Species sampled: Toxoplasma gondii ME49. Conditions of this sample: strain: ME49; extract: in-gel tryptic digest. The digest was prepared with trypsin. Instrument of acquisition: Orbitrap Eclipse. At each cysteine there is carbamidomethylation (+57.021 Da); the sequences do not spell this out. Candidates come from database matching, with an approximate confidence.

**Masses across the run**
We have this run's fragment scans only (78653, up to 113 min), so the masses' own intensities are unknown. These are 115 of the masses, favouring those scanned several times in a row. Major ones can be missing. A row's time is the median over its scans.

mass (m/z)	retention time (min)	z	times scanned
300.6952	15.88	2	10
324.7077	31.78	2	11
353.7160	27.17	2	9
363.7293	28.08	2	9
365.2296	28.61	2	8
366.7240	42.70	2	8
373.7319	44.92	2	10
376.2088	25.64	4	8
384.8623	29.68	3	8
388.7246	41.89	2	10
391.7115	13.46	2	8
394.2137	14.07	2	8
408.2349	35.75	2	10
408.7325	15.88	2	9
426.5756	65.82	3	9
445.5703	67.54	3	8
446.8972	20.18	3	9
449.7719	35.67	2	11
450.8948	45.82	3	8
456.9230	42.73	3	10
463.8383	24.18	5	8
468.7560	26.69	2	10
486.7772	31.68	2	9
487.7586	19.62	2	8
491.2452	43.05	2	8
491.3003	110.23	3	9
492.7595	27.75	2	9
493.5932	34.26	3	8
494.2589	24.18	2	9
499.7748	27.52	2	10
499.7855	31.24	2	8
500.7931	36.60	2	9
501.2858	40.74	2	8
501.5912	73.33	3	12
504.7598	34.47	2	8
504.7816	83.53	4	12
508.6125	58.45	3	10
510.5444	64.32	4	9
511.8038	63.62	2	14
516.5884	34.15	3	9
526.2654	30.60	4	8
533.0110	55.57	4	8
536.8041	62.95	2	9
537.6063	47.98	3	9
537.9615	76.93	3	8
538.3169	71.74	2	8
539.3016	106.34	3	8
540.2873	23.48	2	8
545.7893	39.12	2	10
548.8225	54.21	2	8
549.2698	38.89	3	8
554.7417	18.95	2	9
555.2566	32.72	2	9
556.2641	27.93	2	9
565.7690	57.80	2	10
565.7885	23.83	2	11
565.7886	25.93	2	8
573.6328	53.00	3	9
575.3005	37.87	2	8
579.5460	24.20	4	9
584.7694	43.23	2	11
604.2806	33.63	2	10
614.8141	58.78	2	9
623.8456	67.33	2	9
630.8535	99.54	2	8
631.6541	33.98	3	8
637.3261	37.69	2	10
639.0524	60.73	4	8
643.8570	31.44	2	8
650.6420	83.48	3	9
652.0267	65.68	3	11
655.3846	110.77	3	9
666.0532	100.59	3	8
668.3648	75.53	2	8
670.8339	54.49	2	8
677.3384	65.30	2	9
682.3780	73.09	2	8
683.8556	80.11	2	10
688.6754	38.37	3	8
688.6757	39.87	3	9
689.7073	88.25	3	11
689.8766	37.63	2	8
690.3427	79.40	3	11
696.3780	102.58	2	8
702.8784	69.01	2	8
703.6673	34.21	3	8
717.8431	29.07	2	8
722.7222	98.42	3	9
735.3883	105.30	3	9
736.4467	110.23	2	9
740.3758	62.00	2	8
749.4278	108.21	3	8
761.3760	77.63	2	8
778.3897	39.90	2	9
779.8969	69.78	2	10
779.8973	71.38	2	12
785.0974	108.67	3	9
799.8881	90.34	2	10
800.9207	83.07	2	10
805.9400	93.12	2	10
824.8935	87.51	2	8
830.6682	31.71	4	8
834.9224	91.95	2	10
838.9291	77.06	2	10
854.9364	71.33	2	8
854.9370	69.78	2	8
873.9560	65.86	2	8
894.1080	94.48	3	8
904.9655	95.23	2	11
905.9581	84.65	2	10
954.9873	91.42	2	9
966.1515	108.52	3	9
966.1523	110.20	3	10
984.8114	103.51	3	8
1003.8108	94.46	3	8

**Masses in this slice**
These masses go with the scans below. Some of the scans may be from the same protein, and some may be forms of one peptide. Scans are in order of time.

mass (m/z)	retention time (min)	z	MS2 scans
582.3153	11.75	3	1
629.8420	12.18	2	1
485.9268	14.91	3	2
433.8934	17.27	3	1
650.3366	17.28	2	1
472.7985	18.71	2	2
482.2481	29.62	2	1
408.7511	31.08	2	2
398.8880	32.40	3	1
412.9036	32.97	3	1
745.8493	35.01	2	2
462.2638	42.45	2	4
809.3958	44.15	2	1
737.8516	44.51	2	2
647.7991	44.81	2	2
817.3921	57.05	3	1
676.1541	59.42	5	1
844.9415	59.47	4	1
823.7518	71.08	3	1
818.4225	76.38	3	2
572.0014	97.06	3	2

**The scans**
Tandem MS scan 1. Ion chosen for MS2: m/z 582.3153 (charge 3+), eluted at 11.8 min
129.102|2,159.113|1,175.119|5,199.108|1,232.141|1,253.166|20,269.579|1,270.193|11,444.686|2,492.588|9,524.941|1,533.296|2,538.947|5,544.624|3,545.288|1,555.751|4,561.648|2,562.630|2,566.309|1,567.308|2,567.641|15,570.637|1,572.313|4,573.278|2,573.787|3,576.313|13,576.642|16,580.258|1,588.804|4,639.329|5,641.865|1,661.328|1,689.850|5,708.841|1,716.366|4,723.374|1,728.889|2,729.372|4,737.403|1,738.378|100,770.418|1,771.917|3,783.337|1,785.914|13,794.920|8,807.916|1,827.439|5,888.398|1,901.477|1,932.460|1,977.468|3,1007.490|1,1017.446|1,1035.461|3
Proposed peptides:
- LRPTTSGGGPTSK[Trimethyl]SSNR: likely
Interpreted peaks: y15 2+ (738.378), b2-NH3 (253.166), precursor-NH3 3+ (576.642), precursor-H2O 3+ (576.313), b16 2+ (785.914), b2 (270.193), y15 3+ (492.588), y13 2+ (639.329), y14 2+ (689.850), y1 (175.119), b9 (827.439), y15-H2O 2+ (729.372), y12 2+ (588.804), y16 3+ (544.624), b15 2+ (728.889), y11 2+ (545.288), y16-NH3 2+ (807.916), b8 (770.418), b13 2+ (641.865), int. PT (199.108), y8-NH3 (901.477)

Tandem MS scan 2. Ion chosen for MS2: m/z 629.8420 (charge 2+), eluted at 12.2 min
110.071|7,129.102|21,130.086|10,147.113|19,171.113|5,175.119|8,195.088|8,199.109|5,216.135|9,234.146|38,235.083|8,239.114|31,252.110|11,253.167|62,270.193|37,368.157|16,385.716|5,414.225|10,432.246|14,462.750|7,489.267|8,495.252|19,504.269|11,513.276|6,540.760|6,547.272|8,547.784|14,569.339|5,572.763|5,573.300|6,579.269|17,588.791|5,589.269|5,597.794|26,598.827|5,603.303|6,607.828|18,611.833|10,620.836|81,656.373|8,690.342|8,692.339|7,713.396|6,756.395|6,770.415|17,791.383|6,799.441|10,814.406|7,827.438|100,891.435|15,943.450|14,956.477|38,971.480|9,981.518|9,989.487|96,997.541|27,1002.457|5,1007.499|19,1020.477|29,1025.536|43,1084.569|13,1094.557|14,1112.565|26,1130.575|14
Proposed peptides:
- LRPTTSGGGPTSK: confident
Interpreted peaks: b9 (827.438), y11 (989.487), precursor-H2O 2+ (620.836), b2-NH3 (253.167), b11 (1025.536), y2 (234.146), b2 (270.193), a11 (997.541), b12 (1112.565), y1-H2O (129.102), y1 (147.113), y11 2+ (495.252), b8 (770.415), b12-H2O 2+ (547.784), y4 (432.246), b12-H2O (1094.557), a12 (1084.569), b11-H2O 2+ (504.269), b9 2+ (414.225), y1-NH3 (130.086), a9 (799.441), y2-H2O (216.135), y11-H2O (971.480), y8 (690.342), y5 (489.267), b6 (656.373), b10 2+ (462.750), y9 (791.383), y7 (603.303), b11 2+ (513.276), y12 2+ (573.300), b7 (713.396), int. PT (199.109), int. PT-CO (171.113), b5 (569.339), b8 2+ (385.716)

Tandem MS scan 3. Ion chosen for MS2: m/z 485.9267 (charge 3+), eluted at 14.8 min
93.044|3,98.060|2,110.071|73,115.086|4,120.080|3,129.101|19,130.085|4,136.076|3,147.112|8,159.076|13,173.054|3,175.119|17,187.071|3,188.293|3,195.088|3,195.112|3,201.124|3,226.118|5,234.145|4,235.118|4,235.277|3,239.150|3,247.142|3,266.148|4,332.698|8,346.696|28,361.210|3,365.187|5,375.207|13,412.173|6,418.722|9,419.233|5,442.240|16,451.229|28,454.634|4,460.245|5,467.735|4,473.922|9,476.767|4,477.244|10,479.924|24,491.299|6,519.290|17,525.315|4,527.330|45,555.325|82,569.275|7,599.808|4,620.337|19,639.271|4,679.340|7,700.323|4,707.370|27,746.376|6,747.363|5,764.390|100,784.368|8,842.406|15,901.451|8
Proposed peptides:
- RTPSLHGSTGSSIR: confident
Interpreted peaks: y8 (764.390), b5 (555.325), Imm-H (110.071), a5 (527.330), y9 2+ (451.229), b6 2+ (346.696), y7 (707.370), precursor-H2O 3+ (479.924), y6 (620.337), y1 (175.119), y5 (519.290), b4 (442.240), int. TG (159.076), b7 2+ (375.207), b8 2+ (418.722), y9 (901.451), y8-H2O (746.376), b9-H2O 2+ (460.245), y8-NH3 (747.363), y12 2+ (599.808), int. HG (195.088), int. SL (201.124)

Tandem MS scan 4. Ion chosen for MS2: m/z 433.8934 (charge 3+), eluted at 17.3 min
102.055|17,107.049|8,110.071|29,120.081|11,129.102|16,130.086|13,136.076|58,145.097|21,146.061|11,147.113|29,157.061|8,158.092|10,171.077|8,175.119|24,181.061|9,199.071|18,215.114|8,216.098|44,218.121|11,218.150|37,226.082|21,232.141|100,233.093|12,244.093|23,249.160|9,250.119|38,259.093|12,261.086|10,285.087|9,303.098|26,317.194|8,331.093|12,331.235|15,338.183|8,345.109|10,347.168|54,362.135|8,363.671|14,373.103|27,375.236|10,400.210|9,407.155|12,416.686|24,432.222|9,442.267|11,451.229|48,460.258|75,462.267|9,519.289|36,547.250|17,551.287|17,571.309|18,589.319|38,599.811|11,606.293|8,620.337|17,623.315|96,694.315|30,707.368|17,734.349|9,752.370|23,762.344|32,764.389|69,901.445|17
Compared with scan 3, this peptide measures about 156.10 Da lighter. The peaks in common include scan 3's y1, y5, y6, y7, y8, y9, y9 2+ and y12 2+.
Proposed peptides:
- TPSLHGSTGSSIR: confident
Interpreted peaks: y8 (764.389), y9 2+ (451.229), y5 (519.289), Imm-H (110.071), y1 (175.119), y6 (620.337), y7 (707.368), y11 2+ (551.287), y9 (901.445), y12 2+ (599.811), y1-NH3 (158.092), y3 (375.236), y4 (462.267), y12 3+ (400.210), int. SLH (338.183)

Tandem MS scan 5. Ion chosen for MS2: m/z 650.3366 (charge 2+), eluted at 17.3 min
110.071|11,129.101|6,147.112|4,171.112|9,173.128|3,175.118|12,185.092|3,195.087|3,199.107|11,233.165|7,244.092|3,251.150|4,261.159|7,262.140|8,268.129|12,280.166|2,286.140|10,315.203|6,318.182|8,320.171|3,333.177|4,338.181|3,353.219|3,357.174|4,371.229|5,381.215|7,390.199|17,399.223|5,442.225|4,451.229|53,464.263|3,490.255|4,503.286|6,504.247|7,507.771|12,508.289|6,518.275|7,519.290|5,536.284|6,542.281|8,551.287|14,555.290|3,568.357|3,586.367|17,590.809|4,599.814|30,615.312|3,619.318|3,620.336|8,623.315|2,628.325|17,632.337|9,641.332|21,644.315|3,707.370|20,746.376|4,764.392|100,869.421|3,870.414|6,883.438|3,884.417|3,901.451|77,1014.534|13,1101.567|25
Same neutral mass as scan 4, in a different charge state and at about the same time. The peaks in common include scan 4's y5, y6, y7, y8, y9, y9 2+, y11 2+ and y12 2+.
Proposed peptides:
- TPSLHGSTGSSIR: confident
Interpreted peaks: y8 (764.392), y9 (901.451), y9 2+ (451.229), y12 2+ (599.814), y11 (1101.567), precursor-H2O 2+ (641.332), y7 (707.370), y11 2+ (551.287), y10 (1014.534), b3-H2O (268.129), y1 (175.118), y10 2+ (507.771), b2 (199.107), Imm-H (110.071), b3 (286.140), a2 (171.112), y11-H2O 2+ (542.281), y6 (620.336), b4-H2O (381.215), b5-H2O (518.275), a5 (508.289), b5 (536.284), y5 (519.290), a4 (371.229), b4 (399.223), y8-H2O (746.376), y12-H2O 2+ (590.809), int. LH (251.150), y9-H2O 2+ (442.225), int. SLH (338.181), int. HG (195.087), y9-H2O (883.438), int. SLH-H2O (320.171), int. PS (185.092), y9-NH3 (884.417)

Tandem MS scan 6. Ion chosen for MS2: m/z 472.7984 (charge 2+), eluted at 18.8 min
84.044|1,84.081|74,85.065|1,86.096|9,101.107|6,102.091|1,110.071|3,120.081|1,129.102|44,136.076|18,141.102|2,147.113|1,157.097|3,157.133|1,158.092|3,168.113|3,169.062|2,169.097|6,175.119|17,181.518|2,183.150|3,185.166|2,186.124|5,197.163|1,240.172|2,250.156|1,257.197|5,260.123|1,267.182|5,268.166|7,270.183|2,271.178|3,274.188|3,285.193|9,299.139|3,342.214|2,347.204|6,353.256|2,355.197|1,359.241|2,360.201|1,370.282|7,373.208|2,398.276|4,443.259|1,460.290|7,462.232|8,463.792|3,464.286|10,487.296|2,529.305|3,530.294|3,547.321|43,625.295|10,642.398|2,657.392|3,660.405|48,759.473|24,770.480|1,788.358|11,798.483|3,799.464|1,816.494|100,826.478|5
Proposed peptides:
- KGVISTAIR: confident
Interpreted peaks: y8 (816.494), Imm-K-NH3 (84.081), y6 (660.405), y5 (547.321), y7 (759.473), y1 (175.119), precursor-NH3 2+ (464.286), b3 (285.193), Imm-L/I (86.096), y4 (460.290), a4 (370.282), b3-NH3 (268.166), b2-NH3 (169.097), a1 (101.107), b3-H2O (267.182), b2 (186.124), a3 (257.197), b4 (398.276), b2-H2O (168.113), b7 (657.392), y1-NH3 (158.092), y8-H2O (798.483), y2-NH3 (271.178), y5-H2O (529.305), precursor-H2O 2+ (463.792), y5-NH3 (530.294), int. ISTA (373.208), y3 (359.241), y6-H2O (642.398), int. GVI (270.183), y3-NH3 (342.214), b8 (770.480), y8-NH3 (799.464), int. STA (260.123), y4-NH3 (443.259)
Probable second peptide in the scan: GVYYDTAR [z=2] - b2 (157.097), y3 (347.204), y4 (462.232), y5 (625.295), y6 (788.358)

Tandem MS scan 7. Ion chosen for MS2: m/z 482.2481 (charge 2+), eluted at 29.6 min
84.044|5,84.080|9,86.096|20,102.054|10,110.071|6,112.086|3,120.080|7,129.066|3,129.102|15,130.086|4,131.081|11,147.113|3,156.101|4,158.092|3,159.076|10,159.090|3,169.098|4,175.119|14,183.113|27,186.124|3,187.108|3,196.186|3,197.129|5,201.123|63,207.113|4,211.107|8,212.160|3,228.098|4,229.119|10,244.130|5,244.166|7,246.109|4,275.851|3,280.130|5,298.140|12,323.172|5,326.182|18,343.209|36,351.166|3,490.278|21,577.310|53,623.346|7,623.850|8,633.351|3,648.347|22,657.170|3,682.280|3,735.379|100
Proposed peptides:
- EVSASFPAR: confident
Interpreted peaks: y7 (735.379), a2 (201.123), y5 (577.310), y3 (343.209), y6 (648.347), y4 (490.278), y3-NH3 (326.182), y1 (175.119), b3-H2O (298.140), int. SA-CO (131.081), b2 (229.119), int. SA (159.076), a1 (102.054), b2-H2O (211.107), Imm-F (120.080), Imm-E-H2O (84.044), int. SAS (246.109), int. SAS-H2O (228.098), int. PA (169.098), int. VS (187.108), Imm-R-NH3 (112.086), y1-NH3 (158.092)

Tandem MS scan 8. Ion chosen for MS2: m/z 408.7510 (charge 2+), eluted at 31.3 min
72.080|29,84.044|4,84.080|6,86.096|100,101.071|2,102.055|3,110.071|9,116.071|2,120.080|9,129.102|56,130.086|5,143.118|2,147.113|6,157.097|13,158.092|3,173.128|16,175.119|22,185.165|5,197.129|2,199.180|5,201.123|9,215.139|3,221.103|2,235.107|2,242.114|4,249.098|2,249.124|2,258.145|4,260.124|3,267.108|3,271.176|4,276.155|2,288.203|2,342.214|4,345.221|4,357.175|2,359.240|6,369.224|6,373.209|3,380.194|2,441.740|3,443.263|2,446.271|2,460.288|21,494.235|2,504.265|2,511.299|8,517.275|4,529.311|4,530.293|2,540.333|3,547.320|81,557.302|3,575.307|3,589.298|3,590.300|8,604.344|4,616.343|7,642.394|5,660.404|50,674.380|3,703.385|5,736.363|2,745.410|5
Relative to scan 6, the neutral mass is about 128.09 Da lighter. The peaks in common include scan 6's y1, y3, y4, y5 and y6. Shifted by that mass: that scan's b3 to 157.097 (b2 here).
Proposed peptides:
- GVISTAIR: confident
Interpreted peaks: Imm-L/I (86.096), y5 (547.320), a2 (129.102), y6 (660.404), Imm-V (72.080), y1 (175.119), y4 (460.288), int. IS-CO (173.128), b2 (157.097), int. IS (201.123), y3 (359.240), y2-NH3 (271.176), y5-H2O (529.311), int. STA-H2O (242.114), y3-NH3 (342.214), int. ISTA (373.209), y1-NH3 (158.092), int. STA (260.124), y5-NH3 (530.293), y2 (288.203), y4-NH3 (443.263)

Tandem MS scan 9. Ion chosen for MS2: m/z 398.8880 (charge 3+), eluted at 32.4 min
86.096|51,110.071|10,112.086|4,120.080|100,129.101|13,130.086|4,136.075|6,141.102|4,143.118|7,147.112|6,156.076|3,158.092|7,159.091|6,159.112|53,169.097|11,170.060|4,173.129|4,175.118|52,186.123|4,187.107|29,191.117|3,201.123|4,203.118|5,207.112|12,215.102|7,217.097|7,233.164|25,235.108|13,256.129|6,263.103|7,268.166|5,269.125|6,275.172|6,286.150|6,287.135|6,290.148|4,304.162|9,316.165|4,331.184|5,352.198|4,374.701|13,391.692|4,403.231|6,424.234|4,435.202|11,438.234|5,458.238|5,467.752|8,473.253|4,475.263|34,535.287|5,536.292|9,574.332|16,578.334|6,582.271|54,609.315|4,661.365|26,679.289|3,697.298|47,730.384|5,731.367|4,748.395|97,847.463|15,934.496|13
Proposed peptides:
- IFSVSSVGKDR: confident
Interpreted peaks: Imm-F (120.080), y7 (748.395), int. SV-CO (159.112), y1 (175.118), Imm-L/I (86.096), y4 (475.263), int. SV (187.107), y6 (661.365), a2 (233.164), y5 (574.332), y8 (847.463), int. FS (235.108), y7 2+ (374.701), y9 (934.496), int. FS-CO (207.112), int. SV-H2O (169.097), y9 2+ (467.752), y1-NH3 (158.092), int. FS-H2O (217.097), y4-NH3 (458.238), y6 2+ (331.184), y7-H2O (730.384), y8 2+ (424.234), Imm-R-NH3 (112.086), y2 (290.148), int. GK (186.123), y7-NH3 (731.367)

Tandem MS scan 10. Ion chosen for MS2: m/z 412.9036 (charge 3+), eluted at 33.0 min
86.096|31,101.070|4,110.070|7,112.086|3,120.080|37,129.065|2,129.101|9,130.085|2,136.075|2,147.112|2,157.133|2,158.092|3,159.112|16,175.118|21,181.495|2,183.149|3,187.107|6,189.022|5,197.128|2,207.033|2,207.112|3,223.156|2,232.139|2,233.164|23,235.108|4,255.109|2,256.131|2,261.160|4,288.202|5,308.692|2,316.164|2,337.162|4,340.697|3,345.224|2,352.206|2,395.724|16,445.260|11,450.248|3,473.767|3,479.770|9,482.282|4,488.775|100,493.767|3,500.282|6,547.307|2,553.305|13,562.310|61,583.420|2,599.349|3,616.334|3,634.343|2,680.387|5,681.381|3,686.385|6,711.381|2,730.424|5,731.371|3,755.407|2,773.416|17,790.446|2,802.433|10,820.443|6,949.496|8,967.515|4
Against scan 9, the neutral mass is about 42.05 Da heavier. The peaks in common include scan 9's y1. Shifted by that mass, divided by the ion's charge: scan 9's y6 2+ to 352.206, y7 to 790.446, y7 2+ to 395.724, y8 2+ to 445.260, y9 2+ to 488.775.
Proposed peptides:
- IFSVSSVGK[Trimethyl]DR: probable
Interpreted peaks: y9 2+ (488.775), y10 2+ (562.310), Imm-F (120.080), Imm-L/I (86.096), a2 (233.164), y1 (175.118), y7-NH3 (773.416), int. SV-CO (159.112), y7 2+ (395.724), y10-H2O 2+ (553.305), y8 2+ (445.260), y9-H2O 2+ (479.770), y4-NH3 (500.282), int. SV (187.107), y6-NH3 (686.385), b2 (261.160), int. FS (235.108), Imm-R-NH3 (112.086), int. FS-CO (207.112), y5-NH3 (599.349), y1-NH3 (158.092), y5 2+ (308.692), y6 2+ (352.206), y7 (790.446)

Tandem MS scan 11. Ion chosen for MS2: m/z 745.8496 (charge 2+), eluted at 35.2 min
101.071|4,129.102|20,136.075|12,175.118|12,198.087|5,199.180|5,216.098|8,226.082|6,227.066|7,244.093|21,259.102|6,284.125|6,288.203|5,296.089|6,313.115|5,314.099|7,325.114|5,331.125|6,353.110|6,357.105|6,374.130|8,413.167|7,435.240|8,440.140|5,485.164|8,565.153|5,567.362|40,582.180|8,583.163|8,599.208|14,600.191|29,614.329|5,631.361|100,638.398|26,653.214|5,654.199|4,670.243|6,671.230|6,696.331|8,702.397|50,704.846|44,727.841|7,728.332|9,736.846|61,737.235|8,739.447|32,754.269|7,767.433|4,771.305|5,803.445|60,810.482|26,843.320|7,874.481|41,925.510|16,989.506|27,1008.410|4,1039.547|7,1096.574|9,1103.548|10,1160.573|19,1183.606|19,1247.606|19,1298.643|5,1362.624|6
Proposed peptides:
- QDSGNDATAPVM[Oxidation]LR: confident
Interpreted peaks: y5 (631.361), precursor-H2O 2+ (736.846), y7 (803.445), y6 (702.397), y8 (874.481), y5-CH4SO (567.362), y7-CH4SO (739.447), b6-NH3 (600.191), y9 (989.506), y8-CH4SO (810.482), y6-CH4SO (638.398), b2 (244.093), y12 (1247.606), y12-CH4SO (1183.606), y11 (1160.573), y9-CH4SO (925.510), b6-H2O (599.208), y1 (175.118), y10 (1103.548), y11-CH4SO (1096.574), y3 (435.240), a2 (216.098), b5-NH3 (485.164), int. DSGN (374.130), b2-NH3 (227.066), b3-NH3 (314.099), y10-CH4SO (1039.547), b9-NH3 (843.320), b2-H2O (226.082), int. SGN (259.102), y13 (1362.624), b7-H2O (670.243), b7-NH3 (671.230), b3 (331.125), y2 (288.203), b3-H2O (313.115), y5-NH3 (614.329), a1 (101.071)

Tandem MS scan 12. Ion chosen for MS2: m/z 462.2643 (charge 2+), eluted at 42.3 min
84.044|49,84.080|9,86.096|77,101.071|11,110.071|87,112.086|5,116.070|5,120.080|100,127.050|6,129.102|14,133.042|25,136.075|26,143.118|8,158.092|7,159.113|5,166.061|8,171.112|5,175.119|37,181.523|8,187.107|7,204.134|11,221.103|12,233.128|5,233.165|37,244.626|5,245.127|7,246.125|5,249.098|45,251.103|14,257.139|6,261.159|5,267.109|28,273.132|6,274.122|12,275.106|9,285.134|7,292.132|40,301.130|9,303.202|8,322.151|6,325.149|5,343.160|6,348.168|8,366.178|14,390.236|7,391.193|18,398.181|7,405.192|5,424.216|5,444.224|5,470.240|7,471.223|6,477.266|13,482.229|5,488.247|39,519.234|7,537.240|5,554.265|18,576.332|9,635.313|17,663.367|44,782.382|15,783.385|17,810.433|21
Compared with scan 9, the neutral mass is about 271.13 Da lighter. Shifted by that mass: scan 9's y4 to 204.134 (y2 here), y5 to 303.202 (y3 here), y6 to 390.236 (y4 here), y7 to 477.266 (y5 here), y8 to 576.332 (y6 here).
Proposed peptides:
- IFSVSSVGK: confident
Interpreted peaks: Imm-F (120.080), Imm-L/I (86.096), y7 (663.367), a2 (233.165), y8 (810.433), y1-H2O (129.102), y5 (477.266), y2 (204.134), Imm-K-NH3 (84.080), y6 (576.332), y3 (303.202), y2-NH3 (187.107), y4 (390.236), b2 (261.159)
Probable second peptide in the scan: EHVGNQPYHFFPSER [z=4] - y1 (175.119), b2 (267.109), b3 (366.178), y3 (391.193), y4 (488.247), b5 (537.240), y5 (635.313), y6 (782.382)

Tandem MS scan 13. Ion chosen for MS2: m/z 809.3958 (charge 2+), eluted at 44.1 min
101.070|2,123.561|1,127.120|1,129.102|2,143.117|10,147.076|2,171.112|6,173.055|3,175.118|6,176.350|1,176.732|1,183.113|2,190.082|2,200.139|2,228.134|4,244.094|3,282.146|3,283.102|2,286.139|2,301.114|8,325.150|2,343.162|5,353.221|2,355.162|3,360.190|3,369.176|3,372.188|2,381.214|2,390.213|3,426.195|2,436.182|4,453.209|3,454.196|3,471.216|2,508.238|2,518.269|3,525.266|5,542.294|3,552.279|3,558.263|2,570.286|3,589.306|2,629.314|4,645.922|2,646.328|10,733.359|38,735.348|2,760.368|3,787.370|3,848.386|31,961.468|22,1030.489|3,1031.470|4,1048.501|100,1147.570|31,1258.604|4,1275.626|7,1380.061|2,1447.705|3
Proposed peptides:
- GLGDQVSLDSGAQQSR: confident
Interpreted peaks: y10 (1048.501), y7 (733.359), y8 (848.386), y11 (1147.570), y9 (961.468), y6 (646.328), a2 (143.117), int. GDQ (301.114), y12 (1275.626), b2 (171.112), y1 (175.118), b4 (343.162), y10-NH3 (1031.470), y12-NH3 (1258.604), y12-H2O 2+ (629.314), b3 (228.134), y3 (390.213), b6-H2O (552.279), y4 (518.269), int. DQ (244.094), y10-H2O (1030.489), b5-H2O (453.209), int. GD (173.055), b5-NH3 (454.196), a6 (542.294), b6 (570.286), y5 (589.306), b5 (471.216), int. LGD (286.139), b4-H2O (325.150), Imm-Q (101.070), a3 (200.139)

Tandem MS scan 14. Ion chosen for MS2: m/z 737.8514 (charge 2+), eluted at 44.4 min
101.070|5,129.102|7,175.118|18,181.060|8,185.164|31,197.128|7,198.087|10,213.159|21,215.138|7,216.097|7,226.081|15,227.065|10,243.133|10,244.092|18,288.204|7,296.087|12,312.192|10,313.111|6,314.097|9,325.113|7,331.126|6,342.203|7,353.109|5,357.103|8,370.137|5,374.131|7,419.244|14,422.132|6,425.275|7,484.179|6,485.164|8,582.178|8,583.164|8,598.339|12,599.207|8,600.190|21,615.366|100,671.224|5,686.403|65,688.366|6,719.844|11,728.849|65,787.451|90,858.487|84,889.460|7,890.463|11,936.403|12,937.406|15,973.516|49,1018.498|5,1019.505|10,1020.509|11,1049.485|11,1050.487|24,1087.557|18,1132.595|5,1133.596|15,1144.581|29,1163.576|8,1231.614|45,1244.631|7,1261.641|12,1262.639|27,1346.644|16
Relative to scan 11, the neutral mass is about 16.00 Da lighter. The peaks in common include scan 11's b2, b3, y1 and y2. Shifted by that mass: scan 11's y3 to 419.244, y5 to 615.366, y6 to 686.403, y7 to 787.451, y8 to 858.487.
Proposed peptides:
- QDSGNDATAPVMLR: confident
Interpreted peaks: y5 (615.366), y7 (787.451), y8 (858.487), y6 (686.403), precursor-H2O 2+ (728.849), y9 (973.516), y12 (1231.614), y11 (1144.581), b6-NH3 (600.190), y1 (175.118), b2 (244.092), y10 (1087.557), y13 (1346.644), b2-H2O (226.081), y3 (419.244), y5-NH3 (598.339), b2-NH3 (227.065), b3-NH3 (314.097), b6-H2O (599.207), b5-NH3 (485.164), int. DSGN (374.131), a2 (216.097), y2 (288.204), int. PV (197.128), b3-H2O (313.111), b3 (331.126), b5-H2O (484.179), b7-NH3 (671.224), b4-H2O (370.137), a1 (101.070)

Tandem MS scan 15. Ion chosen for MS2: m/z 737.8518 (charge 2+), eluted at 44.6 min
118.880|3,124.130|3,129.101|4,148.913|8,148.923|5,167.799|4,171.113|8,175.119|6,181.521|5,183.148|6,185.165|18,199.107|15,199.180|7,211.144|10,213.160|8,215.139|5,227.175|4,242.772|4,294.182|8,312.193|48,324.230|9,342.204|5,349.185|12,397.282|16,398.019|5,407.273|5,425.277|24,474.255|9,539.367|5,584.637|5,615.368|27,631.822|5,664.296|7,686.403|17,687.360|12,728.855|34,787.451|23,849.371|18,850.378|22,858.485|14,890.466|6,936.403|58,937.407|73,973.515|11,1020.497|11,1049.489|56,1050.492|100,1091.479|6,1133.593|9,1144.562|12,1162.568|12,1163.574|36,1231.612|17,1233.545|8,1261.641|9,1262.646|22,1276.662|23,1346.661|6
Same precursor as scan 14 and at about the same time. The peaks in common include scan 14's y5, y6, y7, y8, y9, y11, y12 and y13.
Proposed peptides:
- QDSGNDATAPVMLR: confident
Interpreted peaks: precursor-H2O 2+ (728.855), y5 (615.368), y7 (787.451), y12 (1231.612), y6 (686.403), y8 (858.485), y11 (1144.562), y9 (973.515), y13 (1346.661), y1 (175.119)

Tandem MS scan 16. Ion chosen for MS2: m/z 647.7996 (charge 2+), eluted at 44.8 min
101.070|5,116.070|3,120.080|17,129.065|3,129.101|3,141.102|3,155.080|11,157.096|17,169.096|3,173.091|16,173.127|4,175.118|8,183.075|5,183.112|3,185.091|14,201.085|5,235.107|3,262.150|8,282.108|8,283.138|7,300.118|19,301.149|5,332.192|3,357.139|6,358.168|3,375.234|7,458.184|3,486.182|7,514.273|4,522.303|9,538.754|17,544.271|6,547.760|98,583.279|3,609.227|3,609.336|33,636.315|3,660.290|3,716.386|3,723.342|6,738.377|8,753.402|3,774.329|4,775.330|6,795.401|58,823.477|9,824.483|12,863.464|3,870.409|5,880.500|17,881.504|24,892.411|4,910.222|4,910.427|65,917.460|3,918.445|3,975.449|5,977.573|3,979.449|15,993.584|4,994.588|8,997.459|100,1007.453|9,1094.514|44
Proposed peptides:
- EAPSDGESFLSR: confident
Interpreted peaks: y9 (997.459), y10 2+ (547.760), y8 (910.427), y7 (795.401), y10 (1094.514), y5 (609.336), int. PSD (300.118), Imm-F (120.080), int. PS-CO (157.096), y10-H2O 2+ (538.754), a2 (173.091), y9-H2O (979.449), int. PS (185.091), y4 (522.303), y1 (175.118), y2 (262.150), y6 (738.377), int. PSD-H2O (282.108), int. PSDGE (486.182), y3 (375.234), int. PSDG (357.139), b2 (201.085), b2-H2O (183.075), y8-H2O (892.411), int. SF (235.107), int. AP (169.096), y11 2+ (583.279), int. AP-CO (141.102)
Probable second peptide in the scan: ATQLGPLVRPQN [z=2] - b3 (301.149), y4 (514.273), y7 (823.477), y8 (880.500), y9 (993.584)

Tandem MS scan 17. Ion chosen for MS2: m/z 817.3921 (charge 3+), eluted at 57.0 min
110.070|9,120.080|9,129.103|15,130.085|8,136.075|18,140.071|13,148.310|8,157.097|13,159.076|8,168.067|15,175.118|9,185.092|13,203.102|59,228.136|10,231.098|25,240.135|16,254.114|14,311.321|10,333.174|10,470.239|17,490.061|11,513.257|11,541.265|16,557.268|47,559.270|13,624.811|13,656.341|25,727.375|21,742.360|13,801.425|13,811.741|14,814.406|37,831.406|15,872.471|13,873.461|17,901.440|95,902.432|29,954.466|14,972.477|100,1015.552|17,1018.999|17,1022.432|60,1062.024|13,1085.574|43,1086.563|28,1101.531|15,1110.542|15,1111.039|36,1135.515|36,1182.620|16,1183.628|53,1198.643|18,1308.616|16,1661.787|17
Proposed peptides:
- TEPSSSSLSSSSDLLASSAVSHGEK: confident
Interpreted peaks: y10 (972.477), y9 (901.440), a2 (203.102), y5 (557.268), y11 (1085.574), y8 (814.406), y23 2+ M+1 (1111.039), y6 (656.341), b2 (231.098), y7 (727.375), y12 (1198.643), y4 (470.239), y17 (1661.787), y1-H2O (129.103), y23-H2O 2+ (1101.531), y17 2+ (831.406), y23 2+ (1110.542), y10-H2O (954.466), int. PS-CO (157.097), y22 2+ (1062.024), int. PSSSSL (559.270), int. PS (185.092), y3 (333.174), Imm-H (110.070), y1-NH3 (130.085), int. AS (159.076)

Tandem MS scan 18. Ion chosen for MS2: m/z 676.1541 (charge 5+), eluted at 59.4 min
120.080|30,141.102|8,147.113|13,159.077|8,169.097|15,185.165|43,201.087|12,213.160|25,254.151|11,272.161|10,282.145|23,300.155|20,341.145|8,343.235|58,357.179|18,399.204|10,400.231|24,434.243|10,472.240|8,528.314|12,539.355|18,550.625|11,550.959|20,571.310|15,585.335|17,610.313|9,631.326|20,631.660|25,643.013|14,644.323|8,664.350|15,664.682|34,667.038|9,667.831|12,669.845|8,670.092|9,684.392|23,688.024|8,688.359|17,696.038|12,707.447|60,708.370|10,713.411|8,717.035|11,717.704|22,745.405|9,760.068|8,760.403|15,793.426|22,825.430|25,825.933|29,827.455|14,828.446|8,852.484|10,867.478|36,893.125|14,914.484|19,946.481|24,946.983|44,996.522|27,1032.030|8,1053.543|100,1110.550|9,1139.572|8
Proposed peptides:
- LVAESALPAFTGASAVGGQPHM[Oxidation]VDKVNQGKPAGR: probable
Interpreted peaks: y18 2+ M+1 (946.983), a2 (185.165), y19 3+ M+1 (664.682), Imm-F (120.080), y15 2+ M+1 (825.933), y18 3+ M+1 (631.660), b2 (213.160), y15 2+ (825.430), y18 2+ (946.481), y4 (400.231), int. VAE-H2O (282.145), b7 (684.392), y15 3+ M+1 (550.959), y18 3+ (631.326), int. VAE (300.155), y18-CH4SO 2+ (914.484), y20 3+ M+1 (688.359), y19 3+ (664.350), b6 (571.310), y8 (827.455), int. SAL-H2O (254.151), y15 3+ (550.625), y21 3+ (717.035), y13 2+ (708.370), b9 (852.484), int. SAL (272.161), y7 (713.411), y20 3+ (688.024)

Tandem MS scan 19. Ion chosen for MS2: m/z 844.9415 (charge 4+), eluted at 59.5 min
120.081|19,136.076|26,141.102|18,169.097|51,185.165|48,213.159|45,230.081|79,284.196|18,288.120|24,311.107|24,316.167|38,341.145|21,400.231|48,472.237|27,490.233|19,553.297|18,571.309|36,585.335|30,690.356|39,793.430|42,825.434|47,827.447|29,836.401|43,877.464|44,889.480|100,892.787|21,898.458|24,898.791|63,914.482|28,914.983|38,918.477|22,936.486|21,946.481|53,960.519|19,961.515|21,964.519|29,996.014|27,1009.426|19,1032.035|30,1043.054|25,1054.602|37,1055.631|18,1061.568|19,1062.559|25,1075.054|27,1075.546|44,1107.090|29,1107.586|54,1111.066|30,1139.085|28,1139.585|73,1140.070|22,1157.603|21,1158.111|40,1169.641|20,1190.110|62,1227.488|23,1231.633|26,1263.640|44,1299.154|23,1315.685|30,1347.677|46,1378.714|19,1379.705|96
Same neutral mass as scan 18, at another charge and at about the same time. Shared peaks include that scan's b2, b6, y4, y8, y15 2+ and y18 2+.
Proposed peptides:
- LVAESALPAFTGASAVGGQPHM[Oxidation]VDKVNQGKPAGR: probable
Interpreted peaks: y23 2+ M+1 (1139.585), y27 3+ M+1 (898.791), y18 2+ (946.481), a2 (185.165), y4 (400.231), y15 2+ (825.434), b2 (213.159), y15-CH4SO 2+ (793.430), y18-CH4SO 2+ M+1 (914.983), int. PAF (316.167), y10 (1054.602), b6 (571.309), b14 (1315.685), y8 (827.447), y23 2+ (1139.085), y18-CH4SO 2+ (914.482), y21 2+ (1075.054), y19 2+ (996.014), y21-CH4SO 2+ (1043.054), int. AES (288.120), y27 3+ (898.458), b12 (1157.603), y11 (1169.641), Imm-F (120.081), int. M[Oxidation]VDK (490.233), b6-H2O (553.297), b3 (284.196)

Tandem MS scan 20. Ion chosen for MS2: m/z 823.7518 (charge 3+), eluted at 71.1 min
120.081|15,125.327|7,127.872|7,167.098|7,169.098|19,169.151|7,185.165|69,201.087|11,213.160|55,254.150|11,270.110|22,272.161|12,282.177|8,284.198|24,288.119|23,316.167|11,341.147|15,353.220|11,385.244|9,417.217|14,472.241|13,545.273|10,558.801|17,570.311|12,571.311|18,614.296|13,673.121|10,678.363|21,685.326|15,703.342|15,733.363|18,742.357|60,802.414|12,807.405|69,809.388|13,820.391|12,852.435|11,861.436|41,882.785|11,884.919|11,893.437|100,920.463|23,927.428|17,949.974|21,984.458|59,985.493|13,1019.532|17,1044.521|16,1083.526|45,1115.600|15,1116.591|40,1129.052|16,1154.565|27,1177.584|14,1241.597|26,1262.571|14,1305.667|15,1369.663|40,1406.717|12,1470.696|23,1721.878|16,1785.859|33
Compared with scan 19, this peptide measures about 907.50 Da lighter. The peaks in common include that scan's b2, b3 and b6. Shifted by that mass, divided by the ion's charge: scan 19's y23 2+ to 685.326 (y14 2+ here).
Proposed peptides:
- LVAESALPAFTGASAVGGQPHM[Oxidation]VDK: confident
Interpreted peaks: y18 2+ (893.437), a2 (185.165), y6 (742.357), y9 (984.458), b2 (213.160), y10 (1083.526), y18-CH4SO 2+ (861.436), y14 (1369.663), y18 (1785.859), y11 (1154.565), y12 (1241.597), b3 (284.198), y9-CH4SO (920.463), int. AES (288.119), y15 (1470.696), int. AES-H2O (270.110), y19 2+ (949.974), y6-CH4SO (678.363), int. PA (169.098), b6 (571.311), y10-CH4SO (1019.532), y8 (927.428), y23 2+ (1129.052), y14 2+ (685.326), Imm-F (120.081), int. PAFT (417.217), y16 2+ (809.388), y20 2+ (985.493), int. SAL (272.161), y18-NH3 2+ (884.919), int. PAF (316.167), int. ALPA (353.220), int. AE (201.087), int. SAL-H2O (254.150), int. PAFTGA (545.273)

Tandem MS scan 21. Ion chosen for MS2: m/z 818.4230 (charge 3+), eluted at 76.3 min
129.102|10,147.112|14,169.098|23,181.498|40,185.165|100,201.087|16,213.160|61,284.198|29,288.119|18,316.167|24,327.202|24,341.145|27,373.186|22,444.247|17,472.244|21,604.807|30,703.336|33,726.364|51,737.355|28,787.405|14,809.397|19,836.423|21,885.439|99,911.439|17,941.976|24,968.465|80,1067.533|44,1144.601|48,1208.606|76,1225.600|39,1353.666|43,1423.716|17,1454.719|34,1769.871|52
Relative to scan 20, this peptide measures about 15.99 Da lighter. Shared peaks include that scan's b2 and b3. Moved by the same mass: scan 20's y6 to 726.364, y8 to 911.439, y9 to 968.465, y10 to 1067.533, y12 to 1225.600.
Proposed peptides:
- LVAESALPAFTGASAVGGQPHMVDK: confident
Interpreted peaks: a2 (185.165), y18 2+ (885.439), y9 (968.465), b2 (213.160), y18 (1769.871), y6 (726.364), y10 (1067.533), y14 (1353.666), y12 (1225.600), y15 (1454.719), b3 (284.198), int. PAF (316.167), y19 2+ (941.976), int. PA (169.098), y7-H2O (836.423), int. AES (288.119), y8 (911.439), int. AE (201.087), y1 (147.112), y1-H2O (129.102)

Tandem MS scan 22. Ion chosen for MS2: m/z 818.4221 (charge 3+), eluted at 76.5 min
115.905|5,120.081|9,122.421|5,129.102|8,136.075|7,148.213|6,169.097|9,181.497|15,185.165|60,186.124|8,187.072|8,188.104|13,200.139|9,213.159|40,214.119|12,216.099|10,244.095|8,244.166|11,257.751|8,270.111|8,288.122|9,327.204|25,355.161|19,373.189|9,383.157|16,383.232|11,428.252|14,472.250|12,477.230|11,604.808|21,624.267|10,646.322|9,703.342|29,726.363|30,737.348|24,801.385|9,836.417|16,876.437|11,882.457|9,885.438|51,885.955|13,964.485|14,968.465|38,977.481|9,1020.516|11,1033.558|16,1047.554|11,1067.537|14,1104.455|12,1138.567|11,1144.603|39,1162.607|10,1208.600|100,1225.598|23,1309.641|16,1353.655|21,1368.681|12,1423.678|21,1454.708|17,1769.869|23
The same precursor as scan 21 and at about the same time. The peaks in common include that scan's y6, y9, y10, y12, y14, y15, y18 and y18 2+.
Proposed peptides:
- LVAESALPAFTGASAVGGQPHMVDK: probable
Interpreted peaks: a2 (185.165), y18 2+ (885.438), b2 (213.159), y9 (968.465), y6 (726.363), y18 (1769.869), y12 (1225.598), y14 (1353.655), y15 (1454.708), y7-H2O (836.417), y10 (1067.537), int. VGG (214.119), y11 (1138.567), y18-H2O 2+ (876.437), int. GAS (216.099), int. AES (288.122), y16 2+ (801.385), Imm-F (120.081), int. AES-H2O (270.111), y1-H2O (129.102)

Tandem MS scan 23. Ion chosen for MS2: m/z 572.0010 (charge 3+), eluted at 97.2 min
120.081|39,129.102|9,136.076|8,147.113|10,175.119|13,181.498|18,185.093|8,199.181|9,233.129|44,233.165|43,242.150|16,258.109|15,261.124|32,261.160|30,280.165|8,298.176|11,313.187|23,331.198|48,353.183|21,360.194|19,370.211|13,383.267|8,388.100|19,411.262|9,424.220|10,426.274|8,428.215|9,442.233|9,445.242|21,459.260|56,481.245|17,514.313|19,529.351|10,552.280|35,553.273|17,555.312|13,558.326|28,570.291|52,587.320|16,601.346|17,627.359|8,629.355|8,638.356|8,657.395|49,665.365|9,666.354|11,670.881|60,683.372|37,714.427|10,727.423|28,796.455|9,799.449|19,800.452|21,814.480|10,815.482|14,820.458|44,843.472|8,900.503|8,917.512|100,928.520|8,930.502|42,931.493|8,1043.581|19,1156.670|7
Proposed peptides:
- LFLPSLISELSPNKR: confident
Interpreted peaks: y12 2+ (670.881), a2 (233.165), y8 (930.502), Imm-F (120.081), b2 (261.160), y13 2+ (727.423), b5 (558.326), int. FLPS (445.242), y9 (1043.581), y4 (514.313), y5 (601.346), y1 (175.119), int. LPS (298.176), y6 (714.427), int. LPSL (411.262), y7 (843.472), int. LPS-H2O (280.165), y10 (1156.670)

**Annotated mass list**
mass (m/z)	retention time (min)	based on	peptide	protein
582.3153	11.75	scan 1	LRPTTSGGGPTSK[Trimethyl]SSNR (uncertain)	Uncharacterized protein (S8F0C2), if the peptide is right
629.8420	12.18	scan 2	LRPTTSGGGPTSK	Uncharacterized protein (S8F0C2)
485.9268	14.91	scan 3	RTPSLHGSTGSSIR	Uncharacterized protein (S8F0C2)
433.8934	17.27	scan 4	TPSLHGSTGSSIR	Uncharacterized protein (S8F0C2)
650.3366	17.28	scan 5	TPSLHGSTGSSIR	Uncharacterized protein (S8F0C2)
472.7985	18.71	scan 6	KGVISTAIR	Uncharacterized protein (S8F0C2)
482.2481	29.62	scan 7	EVSASFPAR	AT hook motif-containing protein (A0A7J6JWL6)
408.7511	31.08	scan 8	GVISTAIR	Uncharacterized protein (S8F0C2)
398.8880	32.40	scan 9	IFSVSSVGKDR	Uncharacterized protein (S8F0C2)
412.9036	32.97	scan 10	IFSVSSVGK[Trimethyl]DR	Uncharacterized protein (S8F0C2)
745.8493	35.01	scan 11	QDSGNDATAPVM[Oxidation]LR	Uncharacterized protein (S8F0C2)
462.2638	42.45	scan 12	IFSVSSVGK	Uncharacterized protein (S8F0C2)
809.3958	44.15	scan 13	GLGDQVSLDSGAQQSR	AT hook motif-containing protein (A0A7J6JWL6)
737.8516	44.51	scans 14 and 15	QDSGNDATAPVMLR	Uncharacterized protein (S8F0C2)
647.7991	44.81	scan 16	EAPSDGESFLSR	Uncharacterized protein (S8F0C2)
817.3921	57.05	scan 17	TEPSSSSLSSSSDLLASSAVSHGEK	AT hook motif-containing protein (A0A7J6JWL6)
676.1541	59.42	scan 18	LVAESALPAFTGASAVGGQPHM[Oxidation]VDKVNQGKPAGR	Uncharacterized protein (S8F0C2)
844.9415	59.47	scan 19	LVAESALPAFTGASAVGGQPHM[Oxidation]VDKVNQGKPAGR	Uncharacterized protein (S8F0C2)
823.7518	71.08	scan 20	LVAESALPAFTGASAVGGQPHM[Oxidation]VDK	Uncharacterized protein (S8F0C2)
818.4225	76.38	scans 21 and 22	LVAESALPAFTGASAVGGQPHMVDK	Uncharacterized protein (S8F0C2)
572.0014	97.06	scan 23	LFLPSLISELSPNKR	AT hook motif-containing protein (A0A7J6JWL6)

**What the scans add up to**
- Scans 2, 3, 4, 5, 6, 8, 9, 10, 11, 12, 14, 15, 16, 18, 19, 20, 21 and 22: 11 peptides of Uncharacterized protein (TGME49_255160, S8F0C2). These scans cover residues 52-63, 68-76, 95-108, 125-137, 142-155, 161-194 and 223-233 of its 1159 residues. Scan 1 may belong here too.
- Scans 7, 13, 17 and 23: 4 peptides of AT hook motif-containing protein (TGRH88_048950, A0A7J6JWL6). These scans cover residues 2664-2678, 2740-2764, 2873-2881 and 2970-2985 of its 3801 residues.